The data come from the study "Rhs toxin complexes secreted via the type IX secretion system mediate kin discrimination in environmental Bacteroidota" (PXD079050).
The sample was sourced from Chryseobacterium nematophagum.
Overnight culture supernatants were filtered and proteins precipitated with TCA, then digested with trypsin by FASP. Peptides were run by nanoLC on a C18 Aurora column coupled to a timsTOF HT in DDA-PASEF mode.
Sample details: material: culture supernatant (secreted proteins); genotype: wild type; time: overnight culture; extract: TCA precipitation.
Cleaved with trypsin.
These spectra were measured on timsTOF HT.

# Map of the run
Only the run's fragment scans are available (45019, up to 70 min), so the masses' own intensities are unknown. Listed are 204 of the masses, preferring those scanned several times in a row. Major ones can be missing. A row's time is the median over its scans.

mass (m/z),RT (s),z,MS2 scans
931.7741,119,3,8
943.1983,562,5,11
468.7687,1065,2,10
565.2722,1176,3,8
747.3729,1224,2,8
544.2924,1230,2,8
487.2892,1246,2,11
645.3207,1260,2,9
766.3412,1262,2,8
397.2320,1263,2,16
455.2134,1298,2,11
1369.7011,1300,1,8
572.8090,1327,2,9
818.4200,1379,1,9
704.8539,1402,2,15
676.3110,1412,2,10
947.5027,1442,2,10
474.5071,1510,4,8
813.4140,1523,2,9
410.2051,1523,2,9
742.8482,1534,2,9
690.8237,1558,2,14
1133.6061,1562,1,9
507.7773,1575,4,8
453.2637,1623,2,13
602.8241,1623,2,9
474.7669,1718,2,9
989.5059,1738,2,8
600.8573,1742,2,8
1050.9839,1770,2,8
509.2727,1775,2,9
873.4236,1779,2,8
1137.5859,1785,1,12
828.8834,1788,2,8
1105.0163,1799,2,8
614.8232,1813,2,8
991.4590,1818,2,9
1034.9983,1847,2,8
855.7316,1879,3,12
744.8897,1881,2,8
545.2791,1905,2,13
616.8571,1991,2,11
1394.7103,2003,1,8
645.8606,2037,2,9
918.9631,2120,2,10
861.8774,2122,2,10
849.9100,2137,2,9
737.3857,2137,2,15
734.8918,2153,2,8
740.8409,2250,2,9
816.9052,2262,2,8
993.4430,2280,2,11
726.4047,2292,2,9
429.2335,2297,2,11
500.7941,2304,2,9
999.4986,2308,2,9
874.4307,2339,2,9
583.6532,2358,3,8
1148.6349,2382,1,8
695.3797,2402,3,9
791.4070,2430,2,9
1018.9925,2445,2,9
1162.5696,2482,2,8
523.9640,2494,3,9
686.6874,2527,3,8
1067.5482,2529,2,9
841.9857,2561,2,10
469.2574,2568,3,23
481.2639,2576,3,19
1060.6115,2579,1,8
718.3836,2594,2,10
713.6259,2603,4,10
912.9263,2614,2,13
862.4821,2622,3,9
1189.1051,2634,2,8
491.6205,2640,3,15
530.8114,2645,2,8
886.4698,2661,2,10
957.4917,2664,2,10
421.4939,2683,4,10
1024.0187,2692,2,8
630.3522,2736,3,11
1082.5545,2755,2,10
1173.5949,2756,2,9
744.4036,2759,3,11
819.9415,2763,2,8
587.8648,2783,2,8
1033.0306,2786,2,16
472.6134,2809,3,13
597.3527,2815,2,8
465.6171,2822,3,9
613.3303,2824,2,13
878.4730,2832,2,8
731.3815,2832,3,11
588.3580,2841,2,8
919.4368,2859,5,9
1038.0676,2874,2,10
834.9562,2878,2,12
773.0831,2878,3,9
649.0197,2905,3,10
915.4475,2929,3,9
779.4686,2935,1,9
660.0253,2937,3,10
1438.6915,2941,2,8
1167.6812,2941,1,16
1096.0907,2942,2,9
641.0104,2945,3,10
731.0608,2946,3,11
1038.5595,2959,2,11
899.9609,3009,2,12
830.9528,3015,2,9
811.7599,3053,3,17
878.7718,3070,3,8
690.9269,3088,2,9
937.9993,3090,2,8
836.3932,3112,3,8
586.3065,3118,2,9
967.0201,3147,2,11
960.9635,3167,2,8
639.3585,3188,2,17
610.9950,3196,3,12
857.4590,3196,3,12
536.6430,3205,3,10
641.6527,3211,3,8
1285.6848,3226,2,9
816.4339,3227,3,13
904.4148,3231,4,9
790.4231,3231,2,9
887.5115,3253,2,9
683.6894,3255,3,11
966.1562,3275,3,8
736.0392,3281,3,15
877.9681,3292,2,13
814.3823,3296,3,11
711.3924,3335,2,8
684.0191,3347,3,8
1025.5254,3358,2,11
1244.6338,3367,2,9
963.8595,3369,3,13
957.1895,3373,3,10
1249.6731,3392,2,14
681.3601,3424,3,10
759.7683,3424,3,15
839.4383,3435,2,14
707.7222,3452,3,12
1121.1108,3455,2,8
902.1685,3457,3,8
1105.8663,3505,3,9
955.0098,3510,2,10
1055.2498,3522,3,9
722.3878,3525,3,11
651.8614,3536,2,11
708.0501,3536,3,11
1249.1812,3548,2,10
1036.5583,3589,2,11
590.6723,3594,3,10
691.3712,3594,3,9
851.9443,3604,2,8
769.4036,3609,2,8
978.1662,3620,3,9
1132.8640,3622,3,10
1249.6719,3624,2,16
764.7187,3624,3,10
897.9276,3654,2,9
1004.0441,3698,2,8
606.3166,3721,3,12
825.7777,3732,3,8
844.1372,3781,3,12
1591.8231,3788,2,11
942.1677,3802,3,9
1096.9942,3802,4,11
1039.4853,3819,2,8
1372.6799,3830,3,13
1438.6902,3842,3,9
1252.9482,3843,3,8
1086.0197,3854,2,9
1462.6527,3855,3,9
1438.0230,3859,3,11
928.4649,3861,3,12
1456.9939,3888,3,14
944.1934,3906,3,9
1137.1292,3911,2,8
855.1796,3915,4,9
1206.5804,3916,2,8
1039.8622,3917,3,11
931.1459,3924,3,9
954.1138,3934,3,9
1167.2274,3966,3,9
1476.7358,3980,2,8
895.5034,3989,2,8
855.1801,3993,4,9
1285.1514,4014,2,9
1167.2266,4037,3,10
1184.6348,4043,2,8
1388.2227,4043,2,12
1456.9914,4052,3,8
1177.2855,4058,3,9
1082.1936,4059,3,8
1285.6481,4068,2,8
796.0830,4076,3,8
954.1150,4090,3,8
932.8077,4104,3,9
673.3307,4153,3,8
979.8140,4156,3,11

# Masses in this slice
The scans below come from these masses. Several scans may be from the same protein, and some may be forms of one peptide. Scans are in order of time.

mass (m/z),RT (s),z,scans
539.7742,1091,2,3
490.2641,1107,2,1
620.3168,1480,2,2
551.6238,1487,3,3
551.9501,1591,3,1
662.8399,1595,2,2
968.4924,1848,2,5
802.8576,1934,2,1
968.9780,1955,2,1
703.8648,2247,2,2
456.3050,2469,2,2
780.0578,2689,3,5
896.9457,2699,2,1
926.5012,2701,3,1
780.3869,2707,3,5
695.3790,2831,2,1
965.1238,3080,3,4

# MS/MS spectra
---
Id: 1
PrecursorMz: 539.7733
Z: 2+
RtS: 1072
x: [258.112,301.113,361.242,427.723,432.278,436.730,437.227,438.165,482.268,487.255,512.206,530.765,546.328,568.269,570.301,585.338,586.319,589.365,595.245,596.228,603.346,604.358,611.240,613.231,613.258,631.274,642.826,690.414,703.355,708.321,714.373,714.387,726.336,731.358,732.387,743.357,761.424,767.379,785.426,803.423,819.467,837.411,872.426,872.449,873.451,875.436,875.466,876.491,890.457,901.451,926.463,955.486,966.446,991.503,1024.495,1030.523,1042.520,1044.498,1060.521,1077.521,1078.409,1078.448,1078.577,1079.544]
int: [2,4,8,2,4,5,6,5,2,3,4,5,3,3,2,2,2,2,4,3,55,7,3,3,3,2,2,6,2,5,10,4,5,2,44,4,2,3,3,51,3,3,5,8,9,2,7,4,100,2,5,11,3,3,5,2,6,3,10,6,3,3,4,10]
Sequence: STSAEGNATIK
Match probability: 99%
Next best: n/a
Peak labels: 301.113: int EGN, 361.242: y3, 432.278: y4, 436.730: y9-H2O(2+), 487.255: y10-H2O(2+), 530.765: precursor-H2O(2+), 546.328: y5, 585.338: y6-H2O, 586.319: y6-NH3, 603.346: y6, 714.373: y7-H2O, 732.387: y7, 803.423: y8, 872.449: y9-H2O, 890.457: y9, 991.503: y10

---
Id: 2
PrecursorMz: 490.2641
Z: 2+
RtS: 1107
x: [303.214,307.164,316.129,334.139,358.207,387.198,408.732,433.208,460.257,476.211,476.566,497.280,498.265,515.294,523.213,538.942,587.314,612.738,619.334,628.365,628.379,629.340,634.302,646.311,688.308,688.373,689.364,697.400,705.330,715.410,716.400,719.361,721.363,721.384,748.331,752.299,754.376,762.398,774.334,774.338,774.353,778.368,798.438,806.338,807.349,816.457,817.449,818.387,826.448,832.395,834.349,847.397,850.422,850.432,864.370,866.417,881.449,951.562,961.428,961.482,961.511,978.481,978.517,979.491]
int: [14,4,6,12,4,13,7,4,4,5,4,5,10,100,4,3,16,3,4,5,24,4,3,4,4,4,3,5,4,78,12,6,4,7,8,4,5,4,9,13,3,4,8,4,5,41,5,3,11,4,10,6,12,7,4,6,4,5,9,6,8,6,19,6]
Sequence: YTSIPDRK
Match probability: 99%
Next best: n/a
Peak labels: 303.214: y2, 334.139: b3-H2O, 358.207: y6(2+), 408.732: y7(2+), 497.280: y4-H2O, 498.265: y4-NH3, 515.294: y4, 628.379: y5, 697.400: y6-H2O, 715.410: y6, 816.457: y7

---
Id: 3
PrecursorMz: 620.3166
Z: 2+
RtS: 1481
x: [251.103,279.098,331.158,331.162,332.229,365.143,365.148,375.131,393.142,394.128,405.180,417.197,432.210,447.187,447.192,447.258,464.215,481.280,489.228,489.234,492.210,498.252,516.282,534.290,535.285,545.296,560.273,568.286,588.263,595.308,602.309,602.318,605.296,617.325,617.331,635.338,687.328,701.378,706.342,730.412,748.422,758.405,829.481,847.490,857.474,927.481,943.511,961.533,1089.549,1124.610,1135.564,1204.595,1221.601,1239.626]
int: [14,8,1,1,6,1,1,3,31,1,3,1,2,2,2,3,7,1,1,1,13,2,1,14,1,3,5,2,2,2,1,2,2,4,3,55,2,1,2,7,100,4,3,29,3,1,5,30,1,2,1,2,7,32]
Sequence: DYNVLTSDKGK
Match probability: 99%
Next best: n/a
Peak labels: 251.103: a2, 279.098: b2, 331.162: int SDK, 332.229: y3, 365.143: a3, 375.131: b3-H2O, 393.142: b3, 417.197: int LTSD, 432.210: int TSDK, 447.258: y4, 464.215: a4, 492.210: b4, 516.282: y5-H2O, 534.290: y5, 588.263: b5-NH3, 605.296: b5, 617.325: y6-H2O, 635.338: y6, 706.342: b6, 730.412: y7-H2O, 748.422: y7, 829.481: y8-H2O, 847.490: y8, 961.533: y9, 1239.626: precursor

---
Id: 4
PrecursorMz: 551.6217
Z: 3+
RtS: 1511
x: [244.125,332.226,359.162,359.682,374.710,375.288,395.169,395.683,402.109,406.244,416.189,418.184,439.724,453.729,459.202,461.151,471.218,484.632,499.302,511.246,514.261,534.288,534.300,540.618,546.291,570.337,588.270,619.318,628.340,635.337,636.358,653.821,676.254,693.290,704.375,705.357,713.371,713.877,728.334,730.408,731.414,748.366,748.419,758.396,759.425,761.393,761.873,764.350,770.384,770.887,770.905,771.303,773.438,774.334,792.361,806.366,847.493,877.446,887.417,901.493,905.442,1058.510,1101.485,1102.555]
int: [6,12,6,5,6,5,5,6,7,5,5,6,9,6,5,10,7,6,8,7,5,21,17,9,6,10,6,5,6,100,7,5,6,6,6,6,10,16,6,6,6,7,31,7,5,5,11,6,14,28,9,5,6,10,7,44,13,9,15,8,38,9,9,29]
Against scan 3, this peptide measures about 413.22 Da heavier. Shared peaks include that scan's y3, y5, y6, y7 and y8. Moved by the same mass: that scan's b3 to 806.366 (b7 here), b4 to 905.442 (b8 here).
Sequence: IDGKDYNVLTSDKGK
Match probability: 90%
Next best: n/a
Peak labels: 332.226: y3, 374.710: y7(2+), 395.169: b7-NH3(2+), 511.246: b5-H2O, 534.288: y5, 635.337: y6, 730.408: y7-H2O, 748.419: y7, 761.393: y14-H2O(2+), 761.873: y14-NH3(2+), 770.384: y14(2+), 806.366: b7, 847.493: y8, 887.417: b8-H2O, 905.442: b8, 1102.555: b10-NH3

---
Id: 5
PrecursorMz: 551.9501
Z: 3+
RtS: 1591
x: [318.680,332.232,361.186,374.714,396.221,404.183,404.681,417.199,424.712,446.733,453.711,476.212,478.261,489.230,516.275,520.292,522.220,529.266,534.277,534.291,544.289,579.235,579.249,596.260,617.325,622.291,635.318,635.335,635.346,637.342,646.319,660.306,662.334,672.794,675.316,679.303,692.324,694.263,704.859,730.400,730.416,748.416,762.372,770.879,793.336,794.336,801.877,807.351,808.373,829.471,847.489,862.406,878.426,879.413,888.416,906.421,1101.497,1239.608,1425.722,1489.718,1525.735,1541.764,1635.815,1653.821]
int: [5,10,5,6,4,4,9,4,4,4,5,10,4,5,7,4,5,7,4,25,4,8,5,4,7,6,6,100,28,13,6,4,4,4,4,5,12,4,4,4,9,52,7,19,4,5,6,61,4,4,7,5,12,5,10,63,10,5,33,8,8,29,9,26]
Compared with scan 4, the neutral mass is about 0.99 Da heavier. Shared peaks include that scan's y3, y5, y6, y7, y7(2+) and y8. Moved by the same mass, divided by the ion's charge: scan 4's b7 to 807.351, b8 to 906.421, y14(2+) to 770.879.
Sequence: IDGKDYN(deam)VLTSDKGK
Match probability: 99%
Next best: n/a
Peak labels: 332.232: y3, 374.714: y7(2+), 396.221: b4-H2O, 404.183: b7(2+), 417.199: int LTSD, 453.711: b8(2+), 516.275: y5-H2O, 522.220: int KDYN(deam), 529.266: b5, 534.291: y5, 617.325: y6-H2O, 635.335: y6, 692.324: b6, 704.859: y13-NH3(2+), 730.416: y7-H2O, 748.416: y7, 762.372: y14-NH3(2+), 770.879: y14(2+), 807.351: b7, 829.471: y8-H2O, 847.489: y8, 878.426: a8, 888.416: b8-H2O, 906.421: b8, 1425.722: y13, 1489.718: b14-H2O

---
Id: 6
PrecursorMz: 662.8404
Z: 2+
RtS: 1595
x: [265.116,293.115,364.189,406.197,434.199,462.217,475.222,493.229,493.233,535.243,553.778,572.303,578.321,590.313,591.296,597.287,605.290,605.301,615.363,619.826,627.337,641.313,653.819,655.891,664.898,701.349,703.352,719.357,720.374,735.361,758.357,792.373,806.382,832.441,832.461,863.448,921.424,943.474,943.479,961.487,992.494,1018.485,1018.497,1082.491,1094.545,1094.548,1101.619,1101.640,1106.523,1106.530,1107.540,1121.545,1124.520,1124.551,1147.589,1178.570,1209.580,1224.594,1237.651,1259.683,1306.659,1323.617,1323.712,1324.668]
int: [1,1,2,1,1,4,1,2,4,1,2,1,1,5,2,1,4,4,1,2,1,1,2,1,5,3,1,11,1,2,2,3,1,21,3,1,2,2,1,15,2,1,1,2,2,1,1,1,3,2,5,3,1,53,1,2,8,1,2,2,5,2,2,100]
Sequence: SIYELEKEEGK
Match probability: 99%
Next best: n/a
Peak labels: 265.116: int YE-CO, 293.115: int YE, 364.189: b3, 406.197: int IYE, 462.217: y4, 475.222: b4-H2O, 493.229: b4, 535.243: int YELE, 553.778: y9-H2O(2+), 572.303: y5-H2O, 590.313: y5, 653.819: precursor-H2O(2+), 701.349: y6-H2O, 719.357: y6, 735.361: b6, 832.441: y7, 863.448: b7, 943.474: y8-H2O, 961.487: y8, 992.494: b8, 1106.530: y9-H2O, 1107.540: y9-NH3, 1121.545: b9, 1124.551: y9, 1178.570: b10, 1237.651: y10, 1324.668: precursor

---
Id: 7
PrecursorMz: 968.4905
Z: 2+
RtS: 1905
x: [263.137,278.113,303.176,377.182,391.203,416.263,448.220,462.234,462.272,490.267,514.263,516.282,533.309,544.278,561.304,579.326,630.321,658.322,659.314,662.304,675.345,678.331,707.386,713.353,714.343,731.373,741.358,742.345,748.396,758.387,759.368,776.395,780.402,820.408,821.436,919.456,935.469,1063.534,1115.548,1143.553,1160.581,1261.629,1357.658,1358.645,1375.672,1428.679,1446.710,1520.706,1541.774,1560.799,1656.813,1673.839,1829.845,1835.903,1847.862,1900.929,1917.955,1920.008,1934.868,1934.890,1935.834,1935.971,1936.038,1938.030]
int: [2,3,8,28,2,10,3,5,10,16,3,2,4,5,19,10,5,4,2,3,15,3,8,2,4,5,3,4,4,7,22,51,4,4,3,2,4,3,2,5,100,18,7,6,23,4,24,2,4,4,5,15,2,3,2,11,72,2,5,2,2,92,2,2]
Sequence: VYNIANTPQNNQYIQR
Match probability: 99%
Next best: n/a
Peak labels: 263.137: b2, 278.113: int YN, 303.176: y2, 377.182: b3, 416.263: y3, 462.234: int YNIA, 462.272: a4, 490.267: b4, 533.309: a5, 544.278: b5-NH3, 561.304: b5, 579.326: y4, 658.322: b6-NH3, 675.345: b6, 707.386: y5, 748.396: a7, 758.387: b7-H2O, 759.368: b7-NH3, 776.395: b7, 780.402: y13(2+), 821.436: y6, 935.469: y7, 1063.534: y8, 1115.548: b10, 1143.553: y9-NH3, 1160.581: y9, 1261.629: y10, 1357.658: b12, 1358.645: y11-NH3, 1375.672: y11, 1446.710: y12, 1520.706: b13, 1541.774: y13-H2O, 1656.813: y14-NH3, 1673.839: y14, 1935.971: precursor

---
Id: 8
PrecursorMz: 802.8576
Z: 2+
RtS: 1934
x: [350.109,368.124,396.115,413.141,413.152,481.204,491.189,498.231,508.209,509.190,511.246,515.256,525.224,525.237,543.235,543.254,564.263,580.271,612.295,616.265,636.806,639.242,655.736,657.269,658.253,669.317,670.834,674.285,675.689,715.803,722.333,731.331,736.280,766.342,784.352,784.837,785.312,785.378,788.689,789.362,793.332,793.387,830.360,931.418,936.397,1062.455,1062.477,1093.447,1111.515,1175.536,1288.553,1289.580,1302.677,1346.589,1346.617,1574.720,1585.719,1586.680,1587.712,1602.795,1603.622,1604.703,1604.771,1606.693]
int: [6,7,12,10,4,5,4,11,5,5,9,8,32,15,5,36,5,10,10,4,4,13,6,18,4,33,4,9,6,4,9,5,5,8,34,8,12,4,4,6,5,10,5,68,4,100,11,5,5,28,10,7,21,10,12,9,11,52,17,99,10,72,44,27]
Sequence: GSNGNIMFDGTGGSYK
Match probability: 99%
Next best: n/a
Peak labels: 413.141: b5-NH3, 511.246: y5, 515.256: a6, 525.237: b6-H2O, 543.254: b6, 612.295: y6, 657.269: b7-NH3, 669.317: y7, 674.285: b7, 766.342: y8-H2O, 784.352: y8, 931.418: y9, 936.397: b9, 1062.455: y10, 1175.536: y11, 1289.580: y12, 1346.617: y13, 1604.703: precursor

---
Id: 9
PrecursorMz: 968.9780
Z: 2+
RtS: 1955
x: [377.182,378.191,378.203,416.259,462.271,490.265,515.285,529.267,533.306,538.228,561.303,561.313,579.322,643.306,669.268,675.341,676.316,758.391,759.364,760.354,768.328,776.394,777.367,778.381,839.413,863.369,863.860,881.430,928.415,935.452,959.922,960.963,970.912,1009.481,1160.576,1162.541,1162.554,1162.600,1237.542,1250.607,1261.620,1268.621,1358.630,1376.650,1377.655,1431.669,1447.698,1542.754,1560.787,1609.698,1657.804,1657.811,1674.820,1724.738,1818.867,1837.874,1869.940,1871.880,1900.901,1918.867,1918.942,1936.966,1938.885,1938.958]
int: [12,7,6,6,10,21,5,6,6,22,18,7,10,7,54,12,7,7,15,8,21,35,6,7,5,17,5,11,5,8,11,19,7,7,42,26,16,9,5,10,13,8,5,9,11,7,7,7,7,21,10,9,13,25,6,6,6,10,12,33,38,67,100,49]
Against scan 7, the neutral mass is about 0.97 Da heavier. Shared peaks include that scan's b3, b4, b5, y3, y4, y7, y9 and y10. Shifted by that mass: that scan's b7 to 777.367, b12 to 1358.630, y11 to 1376.650, y12 to 1447.698, y14 to 1674.820.
Sequence: VYNIAN(deam)TPQNNQYIQR
Match probability: 99%
Next best: n/a
Peak labels: 377.182: b3, 416.259: y3, 462.271: a4, 490.265: b4, 533.306: a5, 561.303: b5, 561.313: y4-H2O, 579.322: y4, 759.364: b7-H2O, 760.354: b7-NH3, 777.367: b7, 935.452: y7, 1160.576: y9, 1261.620: y10, 1358.630: b12, 1376.650: y11, 1377.655: y11 isotope, 1447.698: y12, 1542.754: y13-H2O, 1560.787: y13, 1657.804: y14-NH3, 1674.820: y14, 1837.874: y15

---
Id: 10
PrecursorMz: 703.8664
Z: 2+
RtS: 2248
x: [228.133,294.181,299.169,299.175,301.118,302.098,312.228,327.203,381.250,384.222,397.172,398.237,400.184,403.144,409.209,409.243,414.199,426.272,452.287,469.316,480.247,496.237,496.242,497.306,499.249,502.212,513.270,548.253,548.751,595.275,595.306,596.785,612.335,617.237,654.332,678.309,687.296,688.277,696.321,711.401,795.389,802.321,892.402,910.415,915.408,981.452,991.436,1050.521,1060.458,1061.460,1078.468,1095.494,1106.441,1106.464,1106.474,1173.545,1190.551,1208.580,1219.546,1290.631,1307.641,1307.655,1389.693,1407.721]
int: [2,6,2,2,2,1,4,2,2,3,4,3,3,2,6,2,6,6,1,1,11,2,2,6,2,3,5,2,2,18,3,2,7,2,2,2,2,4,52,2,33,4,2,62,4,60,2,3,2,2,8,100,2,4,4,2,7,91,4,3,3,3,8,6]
Sequence: VVINADVTDADFK
Match probability: 99%
Next best: n/a
Peak labels: 228.133: int IN, 294.181: y2, 299.169: int INA, 302.098: int DAD, 312.228: b3, 327.203: int VIN, 398.237: int VINA, 400.184: int NADV, 403.144: int TDAD, 409.209: y3, 409.243: b4-NH3, 414.199: int INAD, 426.272: b4, 469.316: a5, 480.247: y4, 497.306: b5, 548.253: y10(2+), 548.751: y10(2+) isotope, 595.275: y5, 595.306: b6-NH3, 612.335: b6, 654.332: y12(2+), 678.309: y6-H2O, 696.321: y6, 711.401: b7, 795.389: y7, 892.402: y8-H2O, 910.415: y8, 981.452: y9, 1078.468: y10-NH3, 1095.494: y10, 1208.580: y11, 1290.631: y12-NH3, 1307.641: y12

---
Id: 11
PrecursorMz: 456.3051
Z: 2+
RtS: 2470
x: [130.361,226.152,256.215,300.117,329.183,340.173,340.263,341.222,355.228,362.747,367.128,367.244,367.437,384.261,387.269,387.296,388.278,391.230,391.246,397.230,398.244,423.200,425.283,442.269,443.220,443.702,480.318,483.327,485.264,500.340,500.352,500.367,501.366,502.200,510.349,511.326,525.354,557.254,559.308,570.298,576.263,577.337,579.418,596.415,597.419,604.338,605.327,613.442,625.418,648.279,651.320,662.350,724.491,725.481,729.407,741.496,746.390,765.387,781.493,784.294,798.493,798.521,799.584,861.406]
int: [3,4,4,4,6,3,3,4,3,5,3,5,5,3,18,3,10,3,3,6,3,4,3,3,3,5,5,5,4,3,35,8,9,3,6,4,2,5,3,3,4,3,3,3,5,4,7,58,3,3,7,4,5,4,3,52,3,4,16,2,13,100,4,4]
Sequence: VAQILVIR
Match probability: 95%
Next best: n/a
Peak labels: 387.269: y3, 483.327: y4-NH3, 500.352: y4, 596.415: y5-NH3, 613.442: y5, 741.496: y6

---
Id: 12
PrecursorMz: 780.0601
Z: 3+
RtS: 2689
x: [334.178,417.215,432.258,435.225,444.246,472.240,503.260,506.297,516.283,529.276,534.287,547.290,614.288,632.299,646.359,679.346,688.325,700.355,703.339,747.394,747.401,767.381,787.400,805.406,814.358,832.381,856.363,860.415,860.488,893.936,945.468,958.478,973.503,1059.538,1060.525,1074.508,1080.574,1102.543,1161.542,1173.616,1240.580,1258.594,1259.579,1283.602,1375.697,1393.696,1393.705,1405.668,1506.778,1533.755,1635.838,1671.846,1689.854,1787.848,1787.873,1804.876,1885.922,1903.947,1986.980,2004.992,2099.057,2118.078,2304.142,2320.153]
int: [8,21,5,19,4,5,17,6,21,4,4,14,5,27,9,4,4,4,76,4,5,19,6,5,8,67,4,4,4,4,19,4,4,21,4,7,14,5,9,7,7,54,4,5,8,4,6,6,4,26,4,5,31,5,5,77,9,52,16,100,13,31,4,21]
Sequence: GYLTVDGVKFPSEIEAEGNGQK
Match probability: 99%
Next best: n/a
Peak labels: 334.178: b3, 417.215: b4-H2O, 435.225: b4, 503.260: y5, 506.297: a5, 516.283: b5-H2O, 534.287: b5, 614.288: y6-H2O, 632.299: y6, 688.325: b7-H2O, 703.339: y7, 767.381: y14(2+), 787.400: b8-H2O, 805.406: b8, 832.381: y8, 893.936: y17-H2O(2+), 945.468: y9, 1059.538: y20(2+), 1074.508: y10, 1080.574: b10, 1161.542: y11, 1240.580: y12-H2O, 1258.594: y12, 1375.697: b13-H2O, 1393.696: b13, 1405.668: y13, 1506.778: b14, 1533.755: y14, 1635.838: b15, 1671.846: y16-H2O, 1689.854: y16, 1787.848: y17-NH3, 1804.876: y17, 1885.922: y18-H2O, 1903.947: y18, 1986.980: y19-H2O, 2004.992: y19, 2118.078: y20

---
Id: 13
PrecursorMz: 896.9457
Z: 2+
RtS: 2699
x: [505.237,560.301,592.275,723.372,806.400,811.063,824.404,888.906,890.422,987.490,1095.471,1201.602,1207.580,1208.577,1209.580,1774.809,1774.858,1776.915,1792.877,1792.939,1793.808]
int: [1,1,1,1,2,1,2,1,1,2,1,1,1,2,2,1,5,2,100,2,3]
Sequence: KDNFSTIYTYLENGK
Match probability: 90%
Next best: n/a
Peak labels: 505.237: b4, 560.301: y5, 592.275: b5, 723.372: y6, 806.400: b7, 824.404: y7, 987.490: y8, 1201.602: y10, 1792.877: precursor

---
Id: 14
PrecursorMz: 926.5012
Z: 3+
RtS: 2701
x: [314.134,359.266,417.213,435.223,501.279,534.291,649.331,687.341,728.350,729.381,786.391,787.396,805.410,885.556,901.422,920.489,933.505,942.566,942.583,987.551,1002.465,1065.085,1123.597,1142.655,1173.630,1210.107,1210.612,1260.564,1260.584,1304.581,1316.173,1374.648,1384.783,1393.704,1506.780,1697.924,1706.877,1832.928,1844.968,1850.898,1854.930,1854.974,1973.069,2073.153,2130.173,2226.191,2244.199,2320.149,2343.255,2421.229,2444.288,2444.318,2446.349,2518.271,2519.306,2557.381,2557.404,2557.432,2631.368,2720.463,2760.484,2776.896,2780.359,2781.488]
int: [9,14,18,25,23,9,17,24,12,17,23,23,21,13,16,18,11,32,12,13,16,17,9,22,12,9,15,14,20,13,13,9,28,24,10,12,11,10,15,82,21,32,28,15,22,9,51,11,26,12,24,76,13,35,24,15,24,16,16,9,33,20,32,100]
Against scan 12, this peptide measures about 439.32 Da heavier. Recurring here: that scan's b4, b5, b8, b13 and b14. Moved by the same mass: scan 12's y5 to 942.566 (y9 here), y7 to 1142.655 (y11 here), y9 to 1384.783 (y13 here), y12 to 1697.924 (y16 here), y13 to 1844.968 (y17 here).
Sequence: GYLTVDGVKFPSEIEAEGNGQKVVIK
Match probability: 99%
Next best: n/a
Peak labels: 314.134: int PSE, 359.266: y3, 417.213: b4-H2O, 435.223: b4, 534.291: b5, 649.331: b6, 787.396: b8-H2O, 805.410: b8, 885.556: y8, 920.489: precursor-H2O(3+), 933.505: b9, 942.566: y9, 1065.085: y20(2+), 1142.655: y11, 1210.107: b23(2+), 1210.612: b23(2+) isotope, 1316.173: b25(2+), 1384.783: y13, 1393.704: b13, 1506.780: b14, 1697.924: y16, 1706.877: b16, 1844.968: y17, 1973.069: y18, 2226.191: y21-H2O, 2244.199: y21, 2320.149: b22, 2343.255: y22, 2444.318: y23, 2518.271: b24, 2557.381: y24, 2631.368: b25, 2720.463: y25

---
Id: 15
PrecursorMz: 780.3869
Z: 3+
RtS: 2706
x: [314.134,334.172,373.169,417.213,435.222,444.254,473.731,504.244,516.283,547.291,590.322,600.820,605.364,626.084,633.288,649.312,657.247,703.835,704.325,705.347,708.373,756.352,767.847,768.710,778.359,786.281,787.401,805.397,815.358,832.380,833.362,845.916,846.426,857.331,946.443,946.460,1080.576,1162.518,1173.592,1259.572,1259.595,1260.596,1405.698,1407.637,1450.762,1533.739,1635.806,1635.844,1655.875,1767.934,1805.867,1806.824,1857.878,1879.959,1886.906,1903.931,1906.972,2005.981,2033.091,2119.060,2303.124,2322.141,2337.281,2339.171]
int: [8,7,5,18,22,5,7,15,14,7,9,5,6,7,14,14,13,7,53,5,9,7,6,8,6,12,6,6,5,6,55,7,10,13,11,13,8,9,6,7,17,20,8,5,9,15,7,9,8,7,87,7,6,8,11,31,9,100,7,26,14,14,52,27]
Compared with scan 12, the neutral mass is about 0.98 Da heavier. Shared peaks include that scan's b3, b4, b8, b10 and b15. Moved by the same mass: that scan's y5 to 504.244, y6 to 633.288, y7 to 704.325, y8 to 833.362, y9 to 946.443.
Sequence: GYLTVDGVKFPSEIEAEGN(deam)GQK
Match probability: 75%
Next best: GYLTVDGVKFPSEIEAEGNGQ(deam)K 20%
Localization is not certain.
Peak labels (first sequence): 314.134: int PSE, 334.172: b3, 417.213: b4-H2O, 435.222: b4, 473.731: y9(2+), 504.244: y5, 516.283: b5-H2O, 633.288: y6, 649.312: b6, 703.835: y13(2+), 704.325: y7, 787.401: b8-H2O, 805.397: b8, 815.358: y8-H2O, 833.362: y8, 845.916: y16(2+), 946.443: y9, 1080.576: b10, 1162.518: y11, 1259.572: y12, 1635.844: b15, 1805.867: y17, 1886.906: y18-H2O, 2005.981: y19, 2119.060: y20

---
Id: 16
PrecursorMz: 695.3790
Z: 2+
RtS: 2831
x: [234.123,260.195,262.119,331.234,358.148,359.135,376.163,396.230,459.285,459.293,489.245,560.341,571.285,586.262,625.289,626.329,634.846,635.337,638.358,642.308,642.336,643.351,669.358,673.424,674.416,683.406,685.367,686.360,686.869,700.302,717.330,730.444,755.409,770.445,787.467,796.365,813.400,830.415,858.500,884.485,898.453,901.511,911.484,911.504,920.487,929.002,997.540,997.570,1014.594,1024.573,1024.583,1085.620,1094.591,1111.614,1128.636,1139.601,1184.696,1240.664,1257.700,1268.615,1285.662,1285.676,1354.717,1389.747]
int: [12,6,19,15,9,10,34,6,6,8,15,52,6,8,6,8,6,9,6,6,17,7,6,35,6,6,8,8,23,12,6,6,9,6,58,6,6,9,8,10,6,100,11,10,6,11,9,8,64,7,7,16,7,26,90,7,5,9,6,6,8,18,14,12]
Sequence: NFNLNNITQAIK
Match probability: 99%
Next best: n/a
Peak labels: 234.123: a2, 260.195: y2, 262.119: b2, 331.234: y3, 358.148: b3-H2O, 359.135: b3-NH3, 376.163: b3, 459.293: y4, 489.245: b4, 560.341: y5, 586.262: b5-NH3, 638.358: y11(2+), 673.424: y6, 686.869: precursor-NH3(2+), 700.302: b6-NH3, 717.330: b6, 770.445: y7-NH3, 787.467: y7, 830.415: b7, 884.485: y8-NH3, 901.511: y8, 997.570: y9-NH3, 1014.594: y9, 1111.614: y10-NH3, 1128.636: y10, 1257.700: y11-H2O, 1389.747: precursor

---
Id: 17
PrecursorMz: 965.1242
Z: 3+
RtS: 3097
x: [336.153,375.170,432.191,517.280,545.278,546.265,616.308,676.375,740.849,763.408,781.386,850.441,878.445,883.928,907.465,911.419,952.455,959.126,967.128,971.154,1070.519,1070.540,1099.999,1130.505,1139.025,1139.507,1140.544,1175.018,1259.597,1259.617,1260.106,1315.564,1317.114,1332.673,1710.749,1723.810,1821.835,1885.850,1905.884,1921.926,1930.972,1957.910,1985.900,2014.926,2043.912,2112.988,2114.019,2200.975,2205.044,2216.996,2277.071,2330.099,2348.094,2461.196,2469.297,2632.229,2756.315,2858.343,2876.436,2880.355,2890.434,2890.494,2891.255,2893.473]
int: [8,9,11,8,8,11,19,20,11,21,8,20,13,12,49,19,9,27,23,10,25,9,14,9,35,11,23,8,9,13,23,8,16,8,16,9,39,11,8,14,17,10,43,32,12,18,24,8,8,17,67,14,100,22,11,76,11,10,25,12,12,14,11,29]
Sequence: unidentified
Seems to contain ions of: M(ox)LNGLAYVSYHTNDNLYGSSPYGALR (3+), giving 375.170: b3, 432.191: b4, 545.278: b5, 616.308: b6, 676.375: y6, 763.408: y7, 850.441: y8, 878.445: b8, 907.465: y9, 1985.900: b17, 2014.926: y18, 2216.996: b20, 2277.071: y20, 2348.094: y21, 2632.229: y24

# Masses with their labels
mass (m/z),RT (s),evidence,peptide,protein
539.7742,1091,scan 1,STSAEGNATIK,Outer membrane lipoprotein carrier protein LolA (A0A3M7LCP9)
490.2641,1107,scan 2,YTSIPDRK,murE
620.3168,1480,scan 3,DYNVLTSDKGK,Outer membrane lipoprotein carrier protein LolA (A0A3M7LCP9)
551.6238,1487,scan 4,IDGKDYNVLTSDKGK,Outer membrane lipoprotein carrier protein LolA (A0A3M7LCP9)
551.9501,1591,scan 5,IDGKDYN(deam)VLTSDKGK,Outer membrane lipoprotein carrier protein LolA (A0A3M7LCP9)
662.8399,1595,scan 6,SIYELEKEEGK,Lipoprotein (A0A3M7LCV5)
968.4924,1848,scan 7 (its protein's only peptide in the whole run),VYNIANTPQNNQYIQR,Protein glutaminase domain-containing protein (A0A3M7L8S4) (rests on one peptide)
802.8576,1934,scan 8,GSNGNIMFDGTGGSYK,SusF/SusE family outer membrane protein (A0A3M7LAJ1)
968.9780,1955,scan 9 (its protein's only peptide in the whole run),VYNIAN(deam)TPQNNQYIQR,Protein glutaminase domain-containing protein (A0A3M7L8S4) (rests on one peptide)
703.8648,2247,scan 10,VVINADVTDADFK,Outer membrane lipoprotein carrier protein LolA (A0A3M7LCP9)
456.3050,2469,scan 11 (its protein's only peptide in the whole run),VAQILVIR,Uncharacterized protein (A0A3M7LEZ0) (rests on one peptide)
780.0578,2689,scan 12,GYLTVDGVKFPSEIEAEGNGQK,Outer membrane lipoprotein carrier protein LolA (A0A3M7LCP9)
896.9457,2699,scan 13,KDNFSTIYTYLENGK,SusF/SusE family outer membrane protein (A0A3M7LAJ1)
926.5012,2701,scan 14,GYLTVDGVKFPSEIEAEGNGQKVVIK,Outer membrane lipoprotein carrier protein LolA (A0A3M7LCP9)
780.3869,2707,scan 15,GYLTVDGVKFPSEIEAEGN(deam)GQK (site uncertain),Outer membrane lipoprotein carrier protein LolA (A0A3M7LCP9)
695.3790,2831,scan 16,NFNLNNITQAIK,Lipoprotein (A0A3M7LCV5)
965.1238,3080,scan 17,unlabelled,-

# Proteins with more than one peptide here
- Scans 1, 3, 4, 5, 10, 12, 14 and 15: 6 peptides of Outer membrane lipoprotein carrier protein LolA (D1632_06185, A0A3M7LCP9). These scans cover residues 148-162, 175-211 and 215-227 of its 227 residues.
- Scans 6 and 16: 2 peptides of Lipoprotein (D1632_01040, A0A3M7LCV5). These scans cover residues 72-82 and 156-167 of its 249 residues.
- Scans 8 and 13: 2 peptides of SusF/SusE family outer membrane protein (D1632_09155, A0A3M7LAJ1). These scans cover residues 177-191 and 338-353 of its 368 residues.